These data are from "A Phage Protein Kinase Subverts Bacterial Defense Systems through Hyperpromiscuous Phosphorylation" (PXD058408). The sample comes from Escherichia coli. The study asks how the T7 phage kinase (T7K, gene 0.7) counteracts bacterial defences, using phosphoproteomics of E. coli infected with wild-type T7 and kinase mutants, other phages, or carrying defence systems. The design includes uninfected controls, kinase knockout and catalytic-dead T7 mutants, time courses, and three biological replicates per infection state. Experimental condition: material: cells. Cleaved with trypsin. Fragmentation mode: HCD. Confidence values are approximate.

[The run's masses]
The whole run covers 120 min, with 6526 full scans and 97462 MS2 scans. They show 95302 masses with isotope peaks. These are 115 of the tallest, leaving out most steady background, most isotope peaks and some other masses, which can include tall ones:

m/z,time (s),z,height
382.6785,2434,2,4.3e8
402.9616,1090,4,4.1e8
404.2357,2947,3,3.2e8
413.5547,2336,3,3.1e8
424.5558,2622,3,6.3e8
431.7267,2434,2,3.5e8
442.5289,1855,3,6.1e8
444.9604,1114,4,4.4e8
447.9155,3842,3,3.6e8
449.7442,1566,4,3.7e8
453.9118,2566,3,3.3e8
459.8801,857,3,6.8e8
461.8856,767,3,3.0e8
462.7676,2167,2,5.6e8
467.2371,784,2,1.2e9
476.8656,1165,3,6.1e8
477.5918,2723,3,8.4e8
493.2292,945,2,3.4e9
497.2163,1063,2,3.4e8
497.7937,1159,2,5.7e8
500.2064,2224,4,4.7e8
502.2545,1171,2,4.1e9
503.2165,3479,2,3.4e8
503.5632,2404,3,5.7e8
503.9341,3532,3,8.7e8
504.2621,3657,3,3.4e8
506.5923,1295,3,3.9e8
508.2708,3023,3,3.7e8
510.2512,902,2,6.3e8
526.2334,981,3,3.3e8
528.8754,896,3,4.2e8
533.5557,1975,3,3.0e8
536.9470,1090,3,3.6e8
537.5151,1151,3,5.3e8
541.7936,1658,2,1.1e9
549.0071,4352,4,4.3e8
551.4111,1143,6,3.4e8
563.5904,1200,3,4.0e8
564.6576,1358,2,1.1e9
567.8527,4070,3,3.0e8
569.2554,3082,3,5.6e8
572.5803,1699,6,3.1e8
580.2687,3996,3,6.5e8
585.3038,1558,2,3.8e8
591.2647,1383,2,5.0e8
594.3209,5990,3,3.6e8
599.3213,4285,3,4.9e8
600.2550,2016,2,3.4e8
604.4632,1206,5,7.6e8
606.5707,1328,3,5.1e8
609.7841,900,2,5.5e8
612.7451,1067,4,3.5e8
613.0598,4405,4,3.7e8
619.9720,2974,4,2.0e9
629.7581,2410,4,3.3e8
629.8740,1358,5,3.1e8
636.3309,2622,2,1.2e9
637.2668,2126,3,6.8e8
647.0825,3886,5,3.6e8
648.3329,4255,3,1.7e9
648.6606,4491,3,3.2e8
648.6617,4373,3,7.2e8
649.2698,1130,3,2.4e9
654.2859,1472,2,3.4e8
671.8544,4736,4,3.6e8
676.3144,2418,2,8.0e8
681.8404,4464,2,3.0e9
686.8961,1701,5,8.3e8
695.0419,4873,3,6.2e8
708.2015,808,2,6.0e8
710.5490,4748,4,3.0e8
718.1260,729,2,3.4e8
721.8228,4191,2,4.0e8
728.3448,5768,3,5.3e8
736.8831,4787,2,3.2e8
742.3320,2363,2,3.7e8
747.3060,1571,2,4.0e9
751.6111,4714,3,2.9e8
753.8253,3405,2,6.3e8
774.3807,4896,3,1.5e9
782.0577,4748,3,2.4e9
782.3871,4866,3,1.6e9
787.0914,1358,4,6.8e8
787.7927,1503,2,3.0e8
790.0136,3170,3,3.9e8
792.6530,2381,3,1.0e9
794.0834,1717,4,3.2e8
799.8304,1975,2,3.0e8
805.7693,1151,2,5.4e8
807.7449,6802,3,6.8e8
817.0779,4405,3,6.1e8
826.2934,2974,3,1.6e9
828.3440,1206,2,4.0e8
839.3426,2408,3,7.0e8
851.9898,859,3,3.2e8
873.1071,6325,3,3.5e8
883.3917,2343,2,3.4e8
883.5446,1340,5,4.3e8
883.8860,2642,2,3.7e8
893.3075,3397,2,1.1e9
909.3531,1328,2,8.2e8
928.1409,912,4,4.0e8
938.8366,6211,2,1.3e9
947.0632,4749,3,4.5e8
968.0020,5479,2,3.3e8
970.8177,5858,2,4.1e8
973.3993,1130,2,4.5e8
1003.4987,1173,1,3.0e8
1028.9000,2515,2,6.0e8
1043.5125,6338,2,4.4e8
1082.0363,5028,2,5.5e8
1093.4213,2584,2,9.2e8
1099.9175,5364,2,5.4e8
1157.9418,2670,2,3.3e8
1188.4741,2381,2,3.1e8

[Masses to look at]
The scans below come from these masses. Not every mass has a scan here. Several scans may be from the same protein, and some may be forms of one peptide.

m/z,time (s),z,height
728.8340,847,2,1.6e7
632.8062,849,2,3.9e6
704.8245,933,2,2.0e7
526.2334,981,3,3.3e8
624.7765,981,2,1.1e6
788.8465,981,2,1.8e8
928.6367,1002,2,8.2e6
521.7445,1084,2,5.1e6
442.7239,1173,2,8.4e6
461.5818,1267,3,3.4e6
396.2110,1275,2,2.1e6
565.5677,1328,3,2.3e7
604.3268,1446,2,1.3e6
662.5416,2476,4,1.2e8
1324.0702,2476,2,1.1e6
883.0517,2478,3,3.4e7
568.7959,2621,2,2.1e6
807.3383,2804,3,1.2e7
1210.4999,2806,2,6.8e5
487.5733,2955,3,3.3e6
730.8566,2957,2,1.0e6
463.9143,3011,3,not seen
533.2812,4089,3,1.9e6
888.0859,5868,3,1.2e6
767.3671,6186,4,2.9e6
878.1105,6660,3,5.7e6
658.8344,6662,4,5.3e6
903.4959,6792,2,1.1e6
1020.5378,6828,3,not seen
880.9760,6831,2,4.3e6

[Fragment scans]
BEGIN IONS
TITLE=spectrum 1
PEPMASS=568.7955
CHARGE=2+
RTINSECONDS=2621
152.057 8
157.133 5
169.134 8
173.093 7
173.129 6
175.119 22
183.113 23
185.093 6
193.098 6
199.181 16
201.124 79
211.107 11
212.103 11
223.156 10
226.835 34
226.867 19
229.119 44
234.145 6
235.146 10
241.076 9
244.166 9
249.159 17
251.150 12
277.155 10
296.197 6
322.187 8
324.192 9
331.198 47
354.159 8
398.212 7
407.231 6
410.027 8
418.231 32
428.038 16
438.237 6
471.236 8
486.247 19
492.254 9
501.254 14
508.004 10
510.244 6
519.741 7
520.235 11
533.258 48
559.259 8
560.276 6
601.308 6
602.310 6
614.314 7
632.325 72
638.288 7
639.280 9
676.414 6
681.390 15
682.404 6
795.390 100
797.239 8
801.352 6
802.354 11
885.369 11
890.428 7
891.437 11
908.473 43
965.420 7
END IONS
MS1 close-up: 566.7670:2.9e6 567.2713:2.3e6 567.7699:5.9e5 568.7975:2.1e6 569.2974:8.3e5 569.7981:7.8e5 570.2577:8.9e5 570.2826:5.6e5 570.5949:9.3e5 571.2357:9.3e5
Ranked matches: {"EVIYVDSPSK": "99%"}
From: Elongation factor 4 (lepA, P60787)
Fragment assignments:
  185.093 SP internal
  201.124 a_2
  211.107 b_2-H2O
  229.119 b_2
  234.145 y_2
  249.159 IY-CO internal
  277.155 IY internal
  324.192 b_3-H2O
  331.198 y_3
  418.231 y_4
  533.258 y_5
  614.314 y_6-H2O
  632.325 y_6
  795.390 y_7
  908.473 y_8

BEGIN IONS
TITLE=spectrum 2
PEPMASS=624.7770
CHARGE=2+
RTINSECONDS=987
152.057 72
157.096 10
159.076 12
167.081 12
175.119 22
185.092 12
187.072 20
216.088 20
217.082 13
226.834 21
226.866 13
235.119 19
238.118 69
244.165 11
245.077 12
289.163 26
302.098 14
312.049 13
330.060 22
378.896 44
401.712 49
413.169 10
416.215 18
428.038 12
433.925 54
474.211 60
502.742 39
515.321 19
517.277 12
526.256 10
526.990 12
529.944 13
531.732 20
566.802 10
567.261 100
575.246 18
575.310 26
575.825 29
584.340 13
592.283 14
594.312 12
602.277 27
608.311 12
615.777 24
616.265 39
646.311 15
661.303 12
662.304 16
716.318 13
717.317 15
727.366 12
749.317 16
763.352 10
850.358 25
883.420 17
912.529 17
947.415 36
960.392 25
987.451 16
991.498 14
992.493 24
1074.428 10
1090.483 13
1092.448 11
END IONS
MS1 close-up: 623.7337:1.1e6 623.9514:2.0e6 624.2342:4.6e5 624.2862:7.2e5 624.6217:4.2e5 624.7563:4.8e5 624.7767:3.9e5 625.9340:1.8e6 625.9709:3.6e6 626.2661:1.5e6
Ranked matches: {"DESDREVEGGR": "99%"}
From: Translation initiation factor IF-2 (infB, P0A706)
Fragment assignments:
  175.119 y_1
  217.082 a_2
  245.077 b_2
  289.163 y_3
  401.712 y_7++
  502.742 y_9++
  517.277 y_5
  567.261 y_10++
  615.777 prec-H2O++
  616.265 prec-NH3++
  646.311 y_6
  960.392 b_8
  987.451 y_9-NH3
  1074.428 b_10

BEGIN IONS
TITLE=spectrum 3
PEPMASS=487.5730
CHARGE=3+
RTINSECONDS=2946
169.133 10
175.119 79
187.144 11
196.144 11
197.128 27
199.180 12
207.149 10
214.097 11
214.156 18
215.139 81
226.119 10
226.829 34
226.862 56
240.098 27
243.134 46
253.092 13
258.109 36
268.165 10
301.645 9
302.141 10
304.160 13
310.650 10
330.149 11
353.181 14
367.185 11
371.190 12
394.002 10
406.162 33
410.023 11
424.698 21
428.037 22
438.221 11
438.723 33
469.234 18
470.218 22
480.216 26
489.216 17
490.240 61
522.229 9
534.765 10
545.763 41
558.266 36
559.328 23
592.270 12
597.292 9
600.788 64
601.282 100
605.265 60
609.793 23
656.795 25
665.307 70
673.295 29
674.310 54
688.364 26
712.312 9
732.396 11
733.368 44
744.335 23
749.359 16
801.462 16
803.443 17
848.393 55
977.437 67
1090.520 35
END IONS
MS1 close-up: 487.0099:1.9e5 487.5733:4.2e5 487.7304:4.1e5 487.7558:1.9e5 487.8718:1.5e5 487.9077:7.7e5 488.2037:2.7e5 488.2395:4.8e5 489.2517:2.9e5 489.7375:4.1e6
Ranked matches: {"IEQLEDKDWER": "99%"}
From: Ribosomal protein L11 methyltransferase (prmA, P0A8T3)
Fragment assignments:
  175.119 y_1
  215.139 a_2
  240.098 EQ-H2O internal
  243.134 b_2
  258.109 EQ internal
  304.160 y_2
  353.181 b_3-H2O
  367.185 y_5++
  371.190 b_3
  424.698 y_6++
  480.216 y_7-H2O++
  489.216 y_7++
  490.240 y_3
  545.763 y_8++
  600.788 y_9-H2O++
  601.282 y_9-NH3++
  605.265 y_4
  609.793 y_9++
  665.307 y_10-H2O++
  674.310 y_10++
  733.368 y_5
  848.393 y_6
  977.437 y_7
  1090.520 y_8

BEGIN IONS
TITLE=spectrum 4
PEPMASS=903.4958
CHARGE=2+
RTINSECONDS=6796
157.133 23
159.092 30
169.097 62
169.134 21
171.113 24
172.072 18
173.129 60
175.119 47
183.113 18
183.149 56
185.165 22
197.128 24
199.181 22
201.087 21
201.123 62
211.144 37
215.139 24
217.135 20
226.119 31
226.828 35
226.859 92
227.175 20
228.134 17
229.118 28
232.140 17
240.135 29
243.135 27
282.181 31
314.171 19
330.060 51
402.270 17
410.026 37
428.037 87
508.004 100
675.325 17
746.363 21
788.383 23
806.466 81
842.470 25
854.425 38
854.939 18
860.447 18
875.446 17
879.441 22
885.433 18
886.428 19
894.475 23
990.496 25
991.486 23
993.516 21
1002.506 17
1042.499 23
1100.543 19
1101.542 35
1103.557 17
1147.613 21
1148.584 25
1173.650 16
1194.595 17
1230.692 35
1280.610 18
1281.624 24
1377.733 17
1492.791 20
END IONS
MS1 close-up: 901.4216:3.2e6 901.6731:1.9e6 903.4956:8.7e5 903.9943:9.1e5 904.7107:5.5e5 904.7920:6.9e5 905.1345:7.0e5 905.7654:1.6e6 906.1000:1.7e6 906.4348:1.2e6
Ranked matches: {"TVIDFGC(cam)GSGILAIAALK": "90%"}
From: Ribosomal protein L11 methyltransferase (prmA, P0A8T3)
Fragment assignments:
  173.129 a_2
  183.113 b_2-H2O
  201.123 b_2
  402.270 y_4
  894.475 prec-H2O++
  1173.650 y_12
  1230.692 y_13
  1377.733 y_14
  1492.791 y_15

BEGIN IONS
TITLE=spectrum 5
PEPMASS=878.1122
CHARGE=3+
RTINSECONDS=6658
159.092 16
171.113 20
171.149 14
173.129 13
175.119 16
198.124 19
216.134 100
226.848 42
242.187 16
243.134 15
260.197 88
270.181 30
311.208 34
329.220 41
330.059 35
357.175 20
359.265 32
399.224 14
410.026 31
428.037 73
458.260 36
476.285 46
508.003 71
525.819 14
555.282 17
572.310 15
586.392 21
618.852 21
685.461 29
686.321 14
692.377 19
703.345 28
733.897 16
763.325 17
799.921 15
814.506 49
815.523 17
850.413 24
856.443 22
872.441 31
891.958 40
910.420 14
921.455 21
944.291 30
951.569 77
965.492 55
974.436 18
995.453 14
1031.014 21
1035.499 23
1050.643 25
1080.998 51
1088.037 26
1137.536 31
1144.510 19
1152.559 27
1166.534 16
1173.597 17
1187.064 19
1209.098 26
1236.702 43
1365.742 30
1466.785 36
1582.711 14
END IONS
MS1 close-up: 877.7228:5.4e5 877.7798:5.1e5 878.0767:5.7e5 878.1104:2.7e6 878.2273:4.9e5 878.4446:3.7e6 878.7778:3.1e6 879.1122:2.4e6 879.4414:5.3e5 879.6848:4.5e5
Ranked matches: {"SKLENMFANMTEGEVHEVNIVLK": "99%"}
From: Translation initiation factor IF-2 (infB, P0A706)
Fragment assignments:
  198.124 b_2-H2O
  216.134 b_2
  242.187 y_2-H2O
  243.134 LE internal
  260.197 y_2
  311.208 b_3-H2O
  329.220 b_3
  357.175 LEN internal
  359.265 y_3
  458.260 b_4
  476.285 y_8++
  525.819 y_9++
  555.282 b_5-NH3
  572.310 b_5
  586.392 y_5
  618.852 y_11++
  685.461 y_6
  686.321 b_6-NH3
  703.345 b_6
  733.897 y_13++
  814.506 y_7
  850.413 b_7
  856.443 y_15++
  872.441 prec-NH3+++
  891.958 y_16++
  921.455 b_8
  951.569 y_8
  965.492 y_17++
  974.436 b_17++
  1031.014 y_18++
  1035.499 b_9
  1050.643 y_9
  1080.998 b_19++
  1088.037 y_19++
  1137.536 b_20++
  1152.559 y_20++
  1166.534 b_10
  1187.064 b_21++
  1209.098 y_21++
  1236.702 y_11
  1365.742 y_12
  1466.785 y_13
  1582.711 b_14

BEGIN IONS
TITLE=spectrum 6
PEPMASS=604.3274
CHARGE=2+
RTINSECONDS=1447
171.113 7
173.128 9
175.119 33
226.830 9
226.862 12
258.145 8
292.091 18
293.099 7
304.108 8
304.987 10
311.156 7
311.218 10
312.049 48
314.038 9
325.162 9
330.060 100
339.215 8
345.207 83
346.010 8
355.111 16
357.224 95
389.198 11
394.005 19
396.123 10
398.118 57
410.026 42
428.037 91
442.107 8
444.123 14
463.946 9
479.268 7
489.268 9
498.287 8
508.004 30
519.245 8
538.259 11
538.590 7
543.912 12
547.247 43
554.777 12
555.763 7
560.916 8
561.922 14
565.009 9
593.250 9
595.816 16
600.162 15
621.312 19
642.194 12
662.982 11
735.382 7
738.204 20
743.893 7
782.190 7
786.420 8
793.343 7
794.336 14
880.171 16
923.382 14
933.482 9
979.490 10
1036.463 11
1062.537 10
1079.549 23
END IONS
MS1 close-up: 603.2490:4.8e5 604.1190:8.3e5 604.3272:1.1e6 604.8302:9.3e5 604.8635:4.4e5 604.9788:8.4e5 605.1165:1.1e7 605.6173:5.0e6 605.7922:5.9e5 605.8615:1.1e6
Ranked matches: {"KGSSLQQGFQK": "70%"}
From: Translation initiation factor IF-2 (infB, P0A706), if the peptide is right
Fragment assignments:
  258.145 y_2-NH3
  479.268 y_4
  595.816 prec-NH3++
  735.382 y_6
  786.420 b_8
  933.482 b_9
  1062.537 y_10-NH3
  1079.549 y_10

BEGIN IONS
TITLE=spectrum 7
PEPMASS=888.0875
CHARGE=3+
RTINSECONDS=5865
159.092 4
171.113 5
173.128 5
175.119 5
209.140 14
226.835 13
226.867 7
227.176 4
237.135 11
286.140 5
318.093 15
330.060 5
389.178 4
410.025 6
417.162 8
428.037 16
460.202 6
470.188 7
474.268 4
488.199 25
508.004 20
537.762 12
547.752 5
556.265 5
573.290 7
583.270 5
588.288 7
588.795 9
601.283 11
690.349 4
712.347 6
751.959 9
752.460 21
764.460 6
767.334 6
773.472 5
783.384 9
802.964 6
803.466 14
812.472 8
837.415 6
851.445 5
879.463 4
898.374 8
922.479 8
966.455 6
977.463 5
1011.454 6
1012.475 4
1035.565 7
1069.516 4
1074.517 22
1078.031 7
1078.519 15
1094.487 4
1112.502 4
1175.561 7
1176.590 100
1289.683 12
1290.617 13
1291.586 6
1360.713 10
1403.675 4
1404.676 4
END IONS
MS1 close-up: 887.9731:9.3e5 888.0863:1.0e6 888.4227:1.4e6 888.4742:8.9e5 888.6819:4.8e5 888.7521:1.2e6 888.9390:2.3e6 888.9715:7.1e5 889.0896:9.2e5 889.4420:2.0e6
Ranked matches: {"HVETENGMITFLDTPGHAAFTSMR": "99%"}
From: Translation initiation factor IF-2 (infB, P0A706)
Fragment assignments:
  175.119 y_1
  209.140 a_2
  237.135 b_2
  537.762 y_10++
  547.752 b_10-H2O++
  588.288 y_11++
  588.795 y_11++ M+1
  712.347 y_6
  767.334 b_7
  783.384 y_7
  898.374 b_8
  977.463 y_9
  1011.454 b_9
  1074.517 y_10
  1094.487 b_10-H2O
  1112.502 b_10
  1175.561 y_11
  1403.675 y_13
  1404.676 y_13 M+1

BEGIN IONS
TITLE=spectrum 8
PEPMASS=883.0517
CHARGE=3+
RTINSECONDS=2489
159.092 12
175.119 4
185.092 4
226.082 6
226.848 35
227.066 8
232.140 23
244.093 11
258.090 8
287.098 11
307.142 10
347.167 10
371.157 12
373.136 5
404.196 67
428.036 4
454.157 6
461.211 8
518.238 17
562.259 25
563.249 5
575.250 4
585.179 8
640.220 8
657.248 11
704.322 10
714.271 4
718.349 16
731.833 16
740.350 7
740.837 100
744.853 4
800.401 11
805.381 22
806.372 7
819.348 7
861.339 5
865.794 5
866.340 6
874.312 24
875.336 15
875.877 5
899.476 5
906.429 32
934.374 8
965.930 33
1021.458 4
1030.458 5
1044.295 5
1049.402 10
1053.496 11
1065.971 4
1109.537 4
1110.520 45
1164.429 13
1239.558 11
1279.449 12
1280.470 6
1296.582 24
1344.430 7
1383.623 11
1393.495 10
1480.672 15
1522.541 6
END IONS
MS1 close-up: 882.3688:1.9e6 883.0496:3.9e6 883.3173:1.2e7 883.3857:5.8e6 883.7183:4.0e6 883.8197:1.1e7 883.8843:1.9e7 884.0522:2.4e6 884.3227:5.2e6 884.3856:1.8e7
Ranked matches: {"WTDNAEPTEDSSDYHVTTSQHAR": "90%"}
From: Translation initiation factor IF-2 (infB, P0A706)
Fragment assignments:
  159.092 imm(W)
  175.119 y_1
  744.853 y_13++
  800.401 y_7
  899.476 y_8
  965.930 y_17++
  1021.458 y_18-H2O++
  1030.458 y_18++
  1065.971 y_19++
  1383.623 y_12-H2O

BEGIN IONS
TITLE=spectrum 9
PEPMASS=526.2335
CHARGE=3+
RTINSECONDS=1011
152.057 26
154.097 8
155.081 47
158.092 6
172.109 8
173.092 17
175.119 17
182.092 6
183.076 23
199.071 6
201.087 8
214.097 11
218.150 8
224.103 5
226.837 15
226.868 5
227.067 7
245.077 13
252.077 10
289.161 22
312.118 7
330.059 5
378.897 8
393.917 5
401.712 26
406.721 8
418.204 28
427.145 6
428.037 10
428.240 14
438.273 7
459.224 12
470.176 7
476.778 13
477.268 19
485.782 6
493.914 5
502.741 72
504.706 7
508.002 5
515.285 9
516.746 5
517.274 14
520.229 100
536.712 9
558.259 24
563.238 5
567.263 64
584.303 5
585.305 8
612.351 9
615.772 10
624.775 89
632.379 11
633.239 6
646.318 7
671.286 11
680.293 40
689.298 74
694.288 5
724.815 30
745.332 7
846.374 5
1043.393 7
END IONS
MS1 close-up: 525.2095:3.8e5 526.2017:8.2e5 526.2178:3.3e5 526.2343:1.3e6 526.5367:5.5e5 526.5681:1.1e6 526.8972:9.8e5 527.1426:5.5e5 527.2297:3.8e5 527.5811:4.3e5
Relative to scan 2, this peptide measures about 328.14 Da heavier. The two peak together, so the shorter may have broken off the longer in the ion source. Shared peaks include that scan's y_1, y_3, y_5, y_6, y_7++, y_9++ and y_10++.
Ranked matches: {"QAEDESDREVEGGR": "99%"}
From: Translation initiation factor IF-2 (infB, P0A706)
Fragment assignments:
  158.092 y_1-NH3
  172.109 a_2
  173.092 AE-CO internal
  175.119 y_1
  182.092 b_2-H2O
  183.076 b_2-NH3
  201.087 AE internal
  227.067 ED-H2O internal
  245.077 ED internal
  289.161 y_3
  312.118 b_3-NH3
  401.712 y_7++
  418.204 y_4
  427.145 b_4-NH3
  459.224 y_8++
  502.741 y_9++
  517.274 y_5
  520.229 prec-H2O+++
  558.259 y_10-H2O++
  567.263 y_10++
  615.772 y_11-H2O++
  624.775 y_11++
  646.318 y_6
  680.293 y_12-H2O++
  689.298 y_12++
  724.815 y_13++
  1043.393 b_9-NH3

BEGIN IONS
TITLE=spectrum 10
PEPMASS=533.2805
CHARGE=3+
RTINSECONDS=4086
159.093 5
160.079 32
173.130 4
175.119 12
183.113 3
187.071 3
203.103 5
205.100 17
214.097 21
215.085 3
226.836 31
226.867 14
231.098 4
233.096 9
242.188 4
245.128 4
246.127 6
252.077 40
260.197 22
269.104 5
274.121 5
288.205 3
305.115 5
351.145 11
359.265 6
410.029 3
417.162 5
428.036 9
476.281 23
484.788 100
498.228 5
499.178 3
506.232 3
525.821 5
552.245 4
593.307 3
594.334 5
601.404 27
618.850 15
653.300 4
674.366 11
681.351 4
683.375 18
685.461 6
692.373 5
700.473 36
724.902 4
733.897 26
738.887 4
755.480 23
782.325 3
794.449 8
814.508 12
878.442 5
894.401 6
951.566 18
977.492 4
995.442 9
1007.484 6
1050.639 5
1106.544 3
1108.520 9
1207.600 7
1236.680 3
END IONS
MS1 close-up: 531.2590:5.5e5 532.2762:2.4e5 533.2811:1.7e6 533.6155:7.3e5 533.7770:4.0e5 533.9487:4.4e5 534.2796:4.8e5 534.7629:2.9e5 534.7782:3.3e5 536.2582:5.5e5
Against scan 5, the neutral mass is about 1034.50 Da lighter. Recurring here: scan 5's y_7, y_8, y_8++, y_9, y_9++, y_11, y_11++ and y_13++.
Ranked matches: {"MTEGEVHEVNIVLK": "99%"}
From: Translation initiation factor IF-2 (infB, P0A706)
Fragment assignments:
  205.100 a_2
  215.085 b_2-H2O
  233.096 b_2
  242.188 y_2-H2O
  260.197 y_2
  359.265 y_3
  417.162 TEGE internal
  476.281 y_8++
  525.821 y_9++
  618.850 y_11++
  674.366 y_12-H2O++
  683.375 y_12++
  685.461 y_6
  724.902 y_13-H2O++
  733.897 y_13++
  814.508 y_7
  951.566 y_8
  1050.639 y_9
  1236.680 y_11

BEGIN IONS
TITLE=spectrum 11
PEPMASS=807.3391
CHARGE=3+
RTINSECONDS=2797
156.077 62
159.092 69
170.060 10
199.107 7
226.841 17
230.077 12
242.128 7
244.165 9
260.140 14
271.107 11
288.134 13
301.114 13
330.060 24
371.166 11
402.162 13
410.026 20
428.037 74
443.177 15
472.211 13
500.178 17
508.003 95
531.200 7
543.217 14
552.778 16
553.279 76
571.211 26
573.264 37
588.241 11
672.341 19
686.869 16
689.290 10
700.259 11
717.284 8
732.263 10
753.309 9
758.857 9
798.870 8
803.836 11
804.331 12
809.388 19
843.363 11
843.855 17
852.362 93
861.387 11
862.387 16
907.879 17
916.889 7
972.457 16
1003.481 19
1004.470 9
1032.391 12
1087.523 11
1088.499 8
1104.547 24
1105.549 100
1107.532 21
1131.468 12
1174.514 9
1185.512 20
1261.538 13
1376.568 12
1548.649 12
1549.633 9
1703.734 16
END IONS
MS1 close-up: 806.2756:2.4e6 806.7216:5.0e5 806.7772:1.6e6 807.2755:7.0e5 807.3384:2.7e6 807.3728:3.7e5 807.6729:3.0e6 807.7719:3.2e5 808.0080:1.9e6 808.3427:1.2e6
Against scan 8, this peptide measures about 227.14 Da lighter. Moved by the same mass, divided by the ion's charge: that scan's y_7 to 573.264 (y_5 here), y_8 to 672.341 (y_6 here), y_17++ to 852.362 (y_15++ here), y_18++ to 916.889 (y_16++ here).
Ranked matches: {"WTDNAEPTEDSSDYHVTTSQH": "99%"}
From: Translation initiation factor IF-2 (infB, P0A706)
Fragment assignments:
  156.077 y_1
  159.092 imm(W)
  199.107 PT internal
  230.077 DN internal
  260.140 a_2
  288.134 b_2
  301.114 DNA internal
  371.166 y_3
  402.162 TDNA internal
  443.177 PTED internal
  472.211 y_4
  500.178 b_4-NH3
  571.211 b_5-NH3
  573.264 y_5
  588.241 b_5
  672.341 y_6
  689.290 a_6
  700.259 b_6-NH3
  717.284 b_6
  753.309 y_13++
  803.836 y_14++
  804.331 y_14++ M+1
  809.388 y_7
  843.363 y_15-H2O++
  843.855 y_15-NH3++
  852.362 y_15++
  907.879 y_16-H2O++
  916.889 y_16++
  972.457 y_8
  1174.514 y_10
  1261.538 y_11
  1376.568 y_12
  1703.734 y_15

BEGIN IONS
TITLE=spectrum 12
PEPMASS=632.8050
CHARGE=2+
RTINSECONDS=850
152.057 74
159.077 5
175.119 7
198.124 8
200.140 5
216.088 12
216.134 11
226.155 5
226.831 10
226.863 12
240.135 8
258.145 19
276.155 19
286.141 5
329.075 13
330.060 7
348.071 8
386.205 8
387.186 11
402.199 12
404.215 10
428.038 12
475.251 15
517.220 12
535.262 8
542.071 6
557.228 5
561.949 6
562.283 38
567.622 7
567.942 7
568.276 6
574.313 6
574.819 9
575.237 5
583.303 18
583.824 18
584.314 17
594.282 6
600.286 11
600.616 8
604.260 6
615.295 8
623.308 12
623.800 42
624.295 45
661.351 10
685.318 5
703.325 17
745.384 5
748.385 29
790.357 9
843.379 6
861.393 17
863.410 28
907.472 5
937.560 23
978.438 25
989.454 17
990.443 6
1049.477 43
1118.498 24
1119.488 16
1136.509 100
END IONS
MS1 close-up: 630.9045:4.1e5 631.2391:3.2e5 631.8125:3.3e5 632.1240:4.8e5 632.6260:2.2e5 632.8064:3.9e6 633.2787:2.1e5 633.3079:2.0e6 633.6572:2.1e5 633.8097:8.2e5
Ranked matches: {"KSADDSVSAQEK": "99%"}
From: Translation initiation factor IF-2 (infB, P0A706)
Fragment assignments:
  159.077 SA internal
  198.124 b_2-H2O
  216.134 b_2
  258.145 y_2-H2O
  276.155 y_2
  386.205 y_3-H2O
  387.186 y_3-NH3
  402.199 b_4
  404.215 y_3
  475.251 y_4
  517.220 b_5
  562.283 y_5
  604.260 b_6
  623.800 prec-H2O++
  624.295 prec-NH3++
  661.351 y_6
  685.318 b_7-H2O
  703.325 b_7
  748.385 y_7
  790.357 b_8
  843.379 b_9-H2O
  861.393 b_9
  863.410 y_8
  978.438 y_9
  989.454 b_10
  1049.477 y_10
  1118.498 b_11
  1119.488 y_11-NH3
  1136.509 y_11

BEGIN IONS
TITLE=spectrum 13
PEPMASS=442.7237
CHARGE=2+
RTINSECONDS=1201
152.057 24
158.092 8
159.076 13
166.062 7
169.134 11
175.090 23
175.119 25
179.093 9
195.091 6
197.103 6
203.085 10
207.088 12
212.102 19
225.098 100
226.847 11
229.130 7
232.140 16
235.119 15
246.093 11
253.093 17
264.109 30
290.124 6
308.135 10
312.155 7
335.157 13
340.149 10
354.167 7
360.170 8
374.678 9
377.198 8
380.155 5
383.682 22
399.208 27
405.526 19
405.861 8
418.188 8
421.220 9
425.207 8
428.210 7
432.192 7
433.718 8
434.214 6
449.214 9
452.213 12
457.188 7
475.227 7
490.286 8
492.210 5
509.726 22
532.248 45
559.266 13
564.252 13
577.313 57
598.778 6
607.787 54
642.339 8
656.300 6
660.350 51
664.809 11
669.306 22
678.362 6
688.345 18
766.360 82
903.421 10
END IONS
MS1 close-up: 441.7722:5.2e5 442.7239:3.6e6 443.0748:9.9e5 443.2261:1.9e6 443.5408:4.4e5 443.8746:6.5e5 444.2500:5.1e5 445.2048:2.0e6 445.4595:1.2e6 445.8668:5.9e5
Ranked matches: {"SHWLEGR": "90%"}
From: Uncharacterized protein YffS (yffS, P76550)
Fragment assignments:
  158.092 y_1-NH3
  175.119 y_1
  197.103 a_2
  207.088 b_2-H2O
  225.098 b_2
  232.140 y_2
  399.208 y_6++
  433.718 prec-H2O++
  434.214 prec-NH3++
  642.339 y_5-H2O
  660.350 y_5

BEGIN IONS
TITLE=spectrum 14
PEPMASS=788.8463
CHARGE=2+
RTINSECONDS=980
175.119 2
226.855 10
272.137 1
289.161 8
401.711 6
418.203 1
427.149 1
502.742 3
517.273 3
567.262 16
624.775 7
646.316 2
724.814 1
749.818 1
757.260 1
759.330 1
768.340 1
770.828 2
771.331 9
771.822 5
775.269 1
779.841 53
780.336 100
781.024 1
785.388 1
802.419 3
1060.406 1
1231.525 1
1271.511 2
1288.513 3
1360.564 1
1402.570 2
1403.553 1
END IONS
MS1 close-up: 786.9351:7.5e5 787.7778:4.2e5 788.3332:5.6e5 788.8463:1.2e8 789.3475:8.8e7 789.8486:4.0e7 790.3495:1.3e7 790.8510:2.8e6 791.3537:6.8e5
Same neutral mass as scan 9, in a different charge state. Recurring here: scan 9's y_4, y_5, y_6, y_7++, y_9++, y_10++, y_11++ and y_13++.
Ranked matches: {"QAEDESDREVEGGR": "99%"}
From: Translation initiation factor IF-2 (infB, P0A706)
Fragment assignments:
  175.119 y_1
  272.137 y_3-NH3
  289.161 y_3
  401.711 y_7++
  418.203 y_4
  427.149 b_4-NH3
  502.742 y_9++
  517.273 y_5
  567.262 y_10++
  624.775 y_11++
  646.316 y_6
  724.814 y_13++
  757.260 b_7-H2O
  775.269 b_7
  779.841 prec-H2O++
  780.336 prec-NH3++
  785.388 y_7-NH3
  802.419 y_7
  1060.406 b_9
  1231.525 y_11-NH3
  1271.511 b_11-NH3
  1360.564 y_12-NH3
  1402.570 b_13

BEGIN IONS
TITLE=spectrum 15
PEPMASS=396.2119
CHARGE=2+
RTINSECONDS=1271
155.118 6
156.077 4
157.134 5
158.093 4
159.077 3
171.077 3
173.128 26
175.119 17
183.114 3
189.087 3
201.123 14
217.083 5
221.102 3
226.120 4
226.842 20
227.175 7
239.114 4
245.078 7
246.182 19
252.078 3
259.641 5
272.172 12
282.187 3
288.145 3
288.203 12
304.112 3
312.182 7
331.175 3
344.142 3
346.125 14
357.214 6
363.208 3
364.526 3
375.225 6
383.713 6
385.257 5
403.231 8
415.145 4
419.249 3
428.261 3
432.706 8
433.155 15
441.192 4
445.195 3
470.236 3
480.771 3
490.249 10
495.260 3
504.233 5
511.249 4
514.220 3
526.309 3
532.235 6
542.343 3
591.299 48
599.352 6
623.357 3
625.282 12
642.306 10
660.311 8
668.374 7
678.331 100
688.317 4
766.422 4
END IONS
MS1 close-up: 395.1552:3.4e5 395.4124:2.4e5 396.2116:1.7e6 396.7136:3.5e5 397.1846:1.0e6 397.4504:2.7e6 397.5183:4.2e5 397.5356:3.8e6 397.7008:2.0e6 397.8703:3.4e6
Ranked matches: {"LSTDEVK": "99%"}
From: Translation initiation factor IF-2 (infB, P0A706)
Fragment assignments:
  171.077 ST-H2O internal
  173.128 a_2
  183.114 b_2-H2O
  189.087 ST internal
  201.123 b_2
  217.083 TD internal
  245.078 DE internal
  246.182 y_2
  304.112 STD internal
  346.125 TDE internal
  357.214 y_3-H2O
  375.225 y_3
  433.155 STDE internal
  445.195 TDEV internal
  490.249 y_4
  591.299 y_5
  678.331 y_6

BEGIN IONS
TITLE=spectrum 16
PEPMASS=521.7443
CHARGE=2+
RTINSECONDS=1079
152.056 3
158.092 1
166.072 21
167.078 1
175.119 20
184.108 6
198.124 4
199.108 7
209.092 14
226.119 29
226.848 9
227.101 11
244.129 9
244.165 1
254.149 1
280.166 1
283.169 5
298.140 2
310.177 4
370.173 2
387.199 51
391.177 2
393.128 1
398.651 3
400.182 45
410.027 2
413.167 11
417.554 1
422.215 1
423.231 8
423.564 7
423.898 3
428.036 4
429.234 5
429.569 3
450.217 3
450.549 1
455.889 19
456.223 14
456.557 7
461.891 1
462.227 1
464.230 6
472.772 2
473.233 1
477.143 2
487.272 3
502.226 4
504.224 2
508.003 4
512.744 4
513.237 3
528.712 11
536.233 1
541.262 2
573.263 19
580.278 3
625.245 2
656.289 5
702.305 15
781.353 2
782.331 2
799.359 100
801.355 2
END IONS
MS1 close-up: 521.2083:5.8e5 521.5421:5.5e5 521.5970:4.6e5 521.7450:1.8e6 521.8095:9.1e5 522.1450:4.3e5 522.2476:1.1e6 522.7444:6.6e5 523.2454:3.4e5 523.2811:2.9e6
Ranked matches: {"DKPEADPDR": "99%"}
From: Translation initiation factor IF-2 (infB, P0A706)
Fragment assignments:
  158.092 y_1-NH3
  175.119 y_1
  226.119 b_2-H2O
  227.101 b_2-NH3
  244.129 b_2
  298.140 PEA internal
  370.173 y_3-NH3
  387.199 y_3
  391.177 y_7-H2O++
  400.182 y_7++
  413.167 PEAD internal
  464.230 y_8++
  502.226 y_4
  512.744 prec-H2O++
  541.262 b_5
  573.263 y_5
  625.245 PEADPD internal
  656.289 b_6
  702.305 y_6
  781.353 y_7-H2O
  782.331 y_7-NH3
  799.359 y_7

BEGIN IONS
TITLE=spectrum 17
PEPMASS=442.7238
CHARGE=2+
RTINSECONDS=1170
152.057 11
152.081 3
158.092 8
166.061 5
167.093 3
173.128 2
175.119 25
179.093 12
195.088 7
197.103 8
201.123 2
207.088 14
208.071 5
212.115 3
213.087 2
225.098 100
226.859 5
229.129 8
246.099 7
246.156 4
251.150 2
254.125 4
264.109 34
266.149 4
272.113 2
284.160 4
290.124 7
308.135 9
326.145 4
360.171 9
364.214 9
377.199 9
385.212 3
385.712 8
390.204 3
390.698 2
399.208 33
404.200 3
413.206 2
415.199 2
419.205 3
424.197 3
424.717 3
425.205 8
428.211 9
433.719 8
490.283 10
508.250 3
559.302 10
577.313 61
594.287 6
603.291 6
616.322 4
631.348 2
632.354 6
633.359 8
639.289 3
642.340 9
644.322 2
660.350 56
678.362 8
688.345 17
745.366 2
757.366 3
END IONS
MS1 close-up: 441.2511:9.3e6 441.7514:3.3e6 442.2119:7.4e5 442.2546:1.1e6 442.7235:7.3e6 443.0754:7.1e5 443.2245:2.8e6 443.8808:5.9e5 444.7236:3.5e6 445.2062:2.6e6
The same precursor as scan 13. Recurring here: scan 13's b_2, y_1, y_5 and y_6++.
Ranked matches: {"SHWLEGR": "80%"}
From: Uncharacterized protein YffS (yffS, P76550), if the peptide is right
Fragment assignments:
  158.092 y_1-NH3
  175.119 y_1
  197.103 a_2
  207.088 b_2-H2O
  225.098 b_2
  390.204 y_6-H2O++
  390.698 y_6-NH3++
  399.208 y_6++
  433.719 prec-H2O++
  642.340 y_5-H2O
  660.350 y_5

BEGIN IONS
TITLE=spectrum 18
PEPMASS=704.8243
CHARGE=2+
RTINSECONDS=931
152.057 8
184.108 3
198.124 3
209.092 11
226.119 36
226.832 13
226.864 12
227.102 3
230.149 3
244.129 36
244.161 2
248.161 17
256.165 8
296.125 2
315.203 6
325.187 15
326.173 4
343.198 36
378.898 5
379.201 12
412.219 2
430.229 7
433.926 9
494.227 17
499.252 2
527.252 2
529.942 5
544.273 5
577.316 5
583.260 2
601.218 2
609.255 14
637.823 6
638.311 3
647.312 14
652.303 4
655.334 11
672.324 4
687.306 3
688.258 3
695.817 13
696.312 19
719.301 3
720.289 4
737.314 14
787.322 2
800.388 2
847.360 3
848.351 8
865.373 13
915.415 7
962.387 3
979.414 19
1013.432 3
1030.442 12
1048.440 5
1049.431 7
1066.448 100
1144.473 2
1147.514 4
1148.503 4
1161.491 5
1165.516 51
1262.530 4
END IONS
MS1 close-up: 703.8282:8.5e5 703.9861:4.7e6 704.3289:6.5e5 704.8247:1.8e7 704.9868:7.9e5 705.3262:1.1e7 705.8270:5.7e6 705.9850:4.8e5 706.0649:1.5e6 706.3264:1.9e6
Ranked matches: {"DKVSNQQDDMTK": "99%"}
From: Translation initiation factor IF-2 (infB, P0A706)
Fragment assignments:
  226.119 b_2-H2O
  227.102 b_2-NH3
  230.149 y_2-H2O
  244.129 b_2
  248.161 y_2
  315.203 a_3
  325.187 b_3-H2O
  326.173 b_3-NH3
  343.198 b_3
  379.201 y_3
  412.219 b_4-H2O
  430.229 b_4
  494.227 y_4
  544.273 b_5
  583.260 y_10++
  609.255 y_5
  647.312 y_11++
  695.817 prec-H2O++
  696.312 prec-NH3++
  719.301 y_6-H2O
  720.289 y_6-NH3
  737.314 y_6
  800.388 b_7
  847.360 y_7-H2O
  848.351 y_7-NH3
  865.373 y_7
  915.415 b_8
  962.387 y_8-NH3
  979.414 y_8
  1030.442 b_9
  1048.440 y_9-H2O
  1066.448 y_9
  1147.514 y_10-H2O
  1161.491 b_10
  1165.516 y_10
  1262.530 b_11

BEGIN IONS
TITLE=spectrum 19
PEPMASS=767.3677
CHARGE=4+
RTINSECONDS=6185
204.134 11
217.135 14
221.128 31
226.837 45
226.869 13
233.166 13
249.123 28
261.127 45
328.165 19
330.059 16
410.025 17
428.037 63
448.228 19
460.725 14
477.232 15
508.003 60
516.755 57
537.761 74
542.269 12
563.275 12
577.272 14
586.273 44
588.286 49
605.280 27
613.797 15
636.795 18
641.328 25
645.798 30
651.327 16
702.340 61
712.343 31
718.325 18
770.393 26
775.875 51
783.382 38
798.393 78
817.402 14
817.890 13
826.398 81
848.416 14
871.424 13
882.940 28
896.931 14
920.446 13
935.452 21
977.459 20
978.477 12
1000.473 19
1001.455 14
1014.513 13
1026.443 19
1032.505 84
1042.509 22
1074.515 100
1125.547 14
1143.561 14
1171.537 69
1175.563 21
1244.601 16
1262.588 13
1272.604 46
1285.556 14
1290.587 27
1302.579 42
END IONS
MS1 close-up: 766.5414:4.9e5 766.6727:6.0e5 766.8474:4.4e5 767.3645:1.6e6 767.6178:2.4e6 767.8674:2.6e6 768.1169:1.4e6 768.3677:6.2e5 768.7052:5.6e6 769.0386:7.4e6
Compared with scan 7, this peptide measures about 404.20 Da heavier. Shared peaks include scan 7's y_6, y_7, y_9, y_10, y_10++, y_11 and y_11++. Shifted by that mass: scan 7's b_7 to 1171.537 (b_11 here), b_8 to 1302.579 (b_12 here).
Ranked matches: {"IGAYHVETENGMITFLDTPGHAAFTSMR": "99%"}
From: Translation initiation factor IF-2 (infB, P0A706)
Fragment assignments:
  221.128 TF-CO internal
  249.123 TF internal
  460.725 y_8++
  477.232 TFLD internal
  537.761 y_10++
  542.269 b_5
  577.272 b_11-H2O++
  586.273 b_11++
  588.286 y_11++
  636.795 y_12-H2O++
  645.798 y_12++
  702.340 y_13++
  712.343 y_6
  775.875 y_14++
  783.382 y_7
  817.890 y_15-NH3++
  826.398 y_15++
  871.424 b_8
  882.940 y_16++
  920.446 y_8
  977.459 y_9
  1000.473 b_9
  1074.515 y_10
  1171.537 b_11
  1175.563 y_11
  1285.556 b_12-NH3
  1290.587 y_12
  1302.579 b_12

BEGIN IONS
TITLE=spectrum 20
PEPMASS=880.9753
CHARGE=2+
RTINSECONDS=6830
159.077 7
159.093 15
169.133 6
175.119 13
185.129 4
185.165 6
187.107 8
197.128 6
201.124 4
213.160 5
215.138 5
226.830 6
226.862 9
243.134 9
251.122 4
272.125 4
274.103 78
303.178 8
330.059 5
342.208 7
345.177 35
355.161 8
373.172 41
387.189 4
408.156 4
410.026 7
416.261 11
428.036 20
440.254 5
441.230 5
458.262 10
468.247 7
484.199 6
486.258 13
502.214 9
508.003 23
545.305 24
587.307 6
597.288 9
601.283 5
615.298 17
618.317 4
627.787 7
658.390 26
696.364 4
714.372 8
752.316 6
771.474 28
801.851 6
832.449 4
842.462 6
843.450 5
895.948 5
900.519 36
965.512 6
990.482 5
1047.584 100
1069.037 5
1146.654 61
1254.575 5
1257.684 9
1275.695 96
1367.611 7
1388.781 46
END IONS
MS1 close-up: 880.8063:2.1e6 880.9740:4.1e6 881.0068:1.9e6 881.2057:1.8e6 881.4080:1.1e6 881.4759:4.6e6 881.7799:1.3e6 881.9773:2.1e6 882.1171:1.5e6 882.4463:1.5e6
Ranked matches: {"TGDVIEVFEIIEIQR": "99%"}
From: Translation initiation factor IF-2 (infB, P0A706)
Fragment assignments:
  159.077 b_2
  175.119 y_1
  185.165 VI-CO internal
  213.160 VI internal
  215.138 IE-CO internal
  243.134 IE internal
  272.125 GDV internal
  274.103 b_3
  303.178 y_2
  345.177 a_4
  355.161 b_4-H2O
  373.172 b_4
  416.261 y_3
  458.262 a_5
  468.247 b_5-H2O
  486.258 b_5
  545.305 y_4
  587.307 a_6
  597.288 b_6-H2O
  615.298 b_6
  658.390 y_5
  696.364 b_7-H2O
  714.372 b_7
  771.474 y_6
  900.519 y_7
  990.482 b_9
  1047.584 y_8
  1146.654 y_9
  1257.684 y_10-H2O
  1275.695 y_10
  1388.781 y_11

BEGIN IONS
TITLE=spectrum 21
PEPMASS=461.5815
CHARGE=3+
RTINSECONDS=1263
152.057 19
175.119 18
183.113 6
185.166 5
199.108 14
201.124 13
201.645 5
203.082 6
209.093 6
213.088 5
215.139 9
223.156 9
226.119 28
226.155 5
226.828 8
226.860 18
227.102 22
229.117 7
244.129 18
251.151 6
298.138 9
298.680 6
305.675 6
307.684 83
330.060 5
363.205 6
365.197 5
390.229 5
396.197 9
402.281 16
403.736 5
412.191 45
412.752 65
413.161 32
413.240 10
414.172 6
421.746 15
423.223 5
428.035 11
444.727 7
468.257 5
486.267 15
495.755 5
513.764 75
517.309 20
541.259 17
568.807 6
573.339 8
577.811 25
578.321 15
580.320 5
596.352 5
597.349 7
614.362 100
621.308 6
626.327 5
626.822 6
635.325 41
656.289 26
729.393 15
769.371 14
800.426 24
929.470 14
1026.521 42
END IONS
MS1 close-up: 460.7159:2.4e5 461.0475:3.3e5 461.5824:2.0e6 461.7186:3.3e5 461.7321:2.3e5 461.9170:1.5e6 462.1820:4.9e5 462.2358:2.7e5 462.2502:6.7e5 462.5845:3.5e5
Ranked matches: {"IDKPEADPDRVK": "99%"}
From: Translation initiation factor IF-2 (infB, P0A706)
Fragment assignments:
  199.108 PE-CO internal
  201.124 a_2
  201.645 y_3++
  209.093 PE-H2O internal
  213.088 DP internal
  226.155 KP internal
  227.102 PE internal
  229.117 b_2
  244.129 DK internal
  298.138 PEA internal
  298.680 y_5-H2O++
  307.684 y_5++
  365.197 y_6++
  402.281 y_3
  468.257 PDRV internal
  513.764 y_9++
  517.309 y_4
  568.807 y_10-H2O++
  577.811 y_10++
  596.352 y_5-H2O
  614.362 y_5
  635.325 y_11++
  729.393 y_6
  769.371 b_7
  800.426 y_7
  929.470 y_8
  1026.521 y_9

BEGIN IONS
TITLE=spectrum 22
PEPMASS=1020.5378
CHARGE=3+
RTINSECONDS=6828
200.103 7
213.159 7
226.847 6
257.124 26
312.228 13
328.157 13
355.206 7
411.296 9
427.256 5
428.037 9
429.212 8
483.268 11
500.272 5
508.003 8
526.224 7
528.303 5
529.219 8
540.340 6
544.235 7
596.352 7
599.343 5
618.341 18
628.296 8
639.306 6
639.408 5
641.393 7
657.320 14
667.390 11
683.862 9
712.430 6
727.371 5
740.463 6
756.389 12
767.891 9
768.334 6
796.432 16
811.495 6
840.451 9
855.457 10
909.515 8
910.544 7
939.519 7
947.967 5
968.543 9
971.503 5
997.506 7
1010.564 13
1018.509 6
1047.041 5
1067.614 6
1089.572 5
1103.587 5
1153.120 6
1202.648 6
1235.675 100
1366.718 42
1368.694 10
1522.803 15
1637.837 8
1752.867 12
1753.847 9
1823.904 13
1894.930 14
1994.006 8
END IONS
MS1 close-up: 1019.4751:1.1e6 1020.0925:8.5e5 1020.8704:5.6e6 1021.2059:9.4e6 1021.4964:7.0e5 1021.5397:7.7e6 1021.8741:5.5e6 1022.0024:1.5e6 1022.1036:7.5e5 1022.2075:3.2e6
Ranked matches: unassigned

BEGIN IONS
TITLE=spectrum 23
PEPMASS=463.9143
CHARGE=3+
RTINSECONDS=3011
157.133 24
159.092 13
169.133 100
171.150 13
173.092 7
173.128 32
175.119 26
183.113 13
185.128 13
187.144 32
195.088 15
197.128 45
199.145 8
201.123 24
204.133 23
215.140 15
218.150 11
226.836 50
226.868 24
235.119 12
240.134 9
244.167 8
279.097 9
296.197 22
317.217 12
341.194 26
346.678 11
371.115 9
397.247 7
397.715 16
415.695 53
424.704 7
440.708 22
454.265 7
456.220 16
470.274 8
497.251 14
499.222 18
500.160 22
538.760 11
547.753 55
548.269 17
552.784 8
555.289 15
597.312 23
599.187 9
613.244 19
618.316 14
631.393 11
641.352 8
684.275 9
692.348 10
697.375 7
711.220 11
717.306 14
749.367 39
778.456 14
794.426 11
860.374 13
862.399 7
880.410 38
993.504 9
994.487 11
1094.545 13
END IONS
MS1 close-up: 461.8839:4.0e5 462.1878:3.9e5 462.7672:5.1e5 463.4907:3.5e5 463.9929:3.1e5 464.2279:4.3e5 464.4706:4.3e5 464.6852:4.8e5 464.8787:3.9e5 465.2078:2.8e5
Ranked matches: {"PVVTIMGHVDHGK": "99%"}
From: Translation initiation factor IF-2 (infB, P0A706)
Fragment assignments:
  169.133 a_2
  197.128 b_2
  204.133 y_2
  296.197 b_3
  341.194 y_3
  346.678 y_6++
  397.247 b_4
  440.708 y_8++
  456.220 y_4
  497.251 y_9++
  555.289 y_5
  597.312 y_11++
  692.348 y_6
  749.367 y_7
  862.399 y_8-H2O
  880.410 y_8
  993.504 y_9
  1094.545 y_10

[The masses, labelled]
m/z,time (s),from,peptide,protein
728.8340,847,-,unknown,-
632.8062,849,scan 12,KSADDSVSAQEK,infB
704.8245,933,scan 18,DKVSNQQDDMTK,infB
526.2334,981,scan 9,QAEDESDREVEGGR,infB
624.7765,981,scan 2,DESDREVEGGR,infB
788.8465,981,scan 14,QAEDESDREVEGGR,infB
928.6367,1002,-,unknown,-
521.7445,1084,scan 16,DKPEADPDR,infB
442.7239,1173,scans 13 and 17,SHWLEGR,yffS
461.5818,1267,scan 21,IDKPEADPDRVK,infB
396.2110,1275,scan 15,LSTDEVK,infB
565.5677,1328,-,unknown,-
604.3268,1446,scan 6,KGSSLQQGFQK (uncertain),"infB, if the peptide is right"
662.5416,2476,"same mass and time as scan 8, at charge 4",WTDNAEPTEDSSDYHVTTSQHAR,infB
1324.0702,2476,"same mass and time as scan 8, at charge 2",WTDNAEPTEDSSDYHVTTSQHAR,infB
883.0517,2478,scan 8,WTDNAEPTEDSSDYHVTTSQHAR,infB
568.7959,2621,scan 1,EVIYVDSPSK,lepA
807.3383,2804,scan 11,WTDNAEPTEDSSDYHVTTSQH,infB
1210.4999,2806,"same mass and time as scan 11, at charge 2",WTDNAEPTEDSSDYHVTTSQH,infB
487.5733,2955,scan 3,IEQLEDKDWER,prmA
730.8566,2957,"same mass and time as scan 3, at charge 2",IEQLEDKDWER,prmA
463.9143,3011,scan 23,PVVTIMGHVDHGK,infB
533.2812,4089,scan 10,MTEGEVHEVNIVLK,infB
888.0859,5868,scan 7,HVETENGMITFLDTPGHAAFTSMR,infB
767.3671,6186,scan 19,IGAYHVETENGMITFLDTPGHAAFTSMR,infB
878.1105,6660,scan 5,SKLENMFANMTEGEVHEVNIVLK,infB
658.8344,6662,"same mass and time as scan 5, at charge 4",SKLENMFANMTEGEVHEVNIVLK,infB
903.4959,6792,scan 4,TVIDFGC(cam)GSGILAIAALK,prmA
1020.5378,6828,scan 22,unknown,-
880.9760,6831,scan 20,TGDVIEVFEIIEIQR,infB

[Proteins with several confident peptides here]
- Scans 2, 5, 7, 8, 9, 10, 11, 12, 14, 15, 16, 18, 19, 20, 21 and 23: 15 peptides of Translation initiation factor IF-2 (infB, P0A706). These scans cover residues 31-42, 156-167, 215-251, 392-404, 428-455, 500-511, 672-694, 711-717 and 873-887 of its 890 residues. Scan 6 may belong here too.
- Scans 3 and 4: 2 peptides of Ribosomal protein L11 methyltransferase (prmA, P0A8T3). These scans cover residues 87-97 and 161-178 of its 293 residues.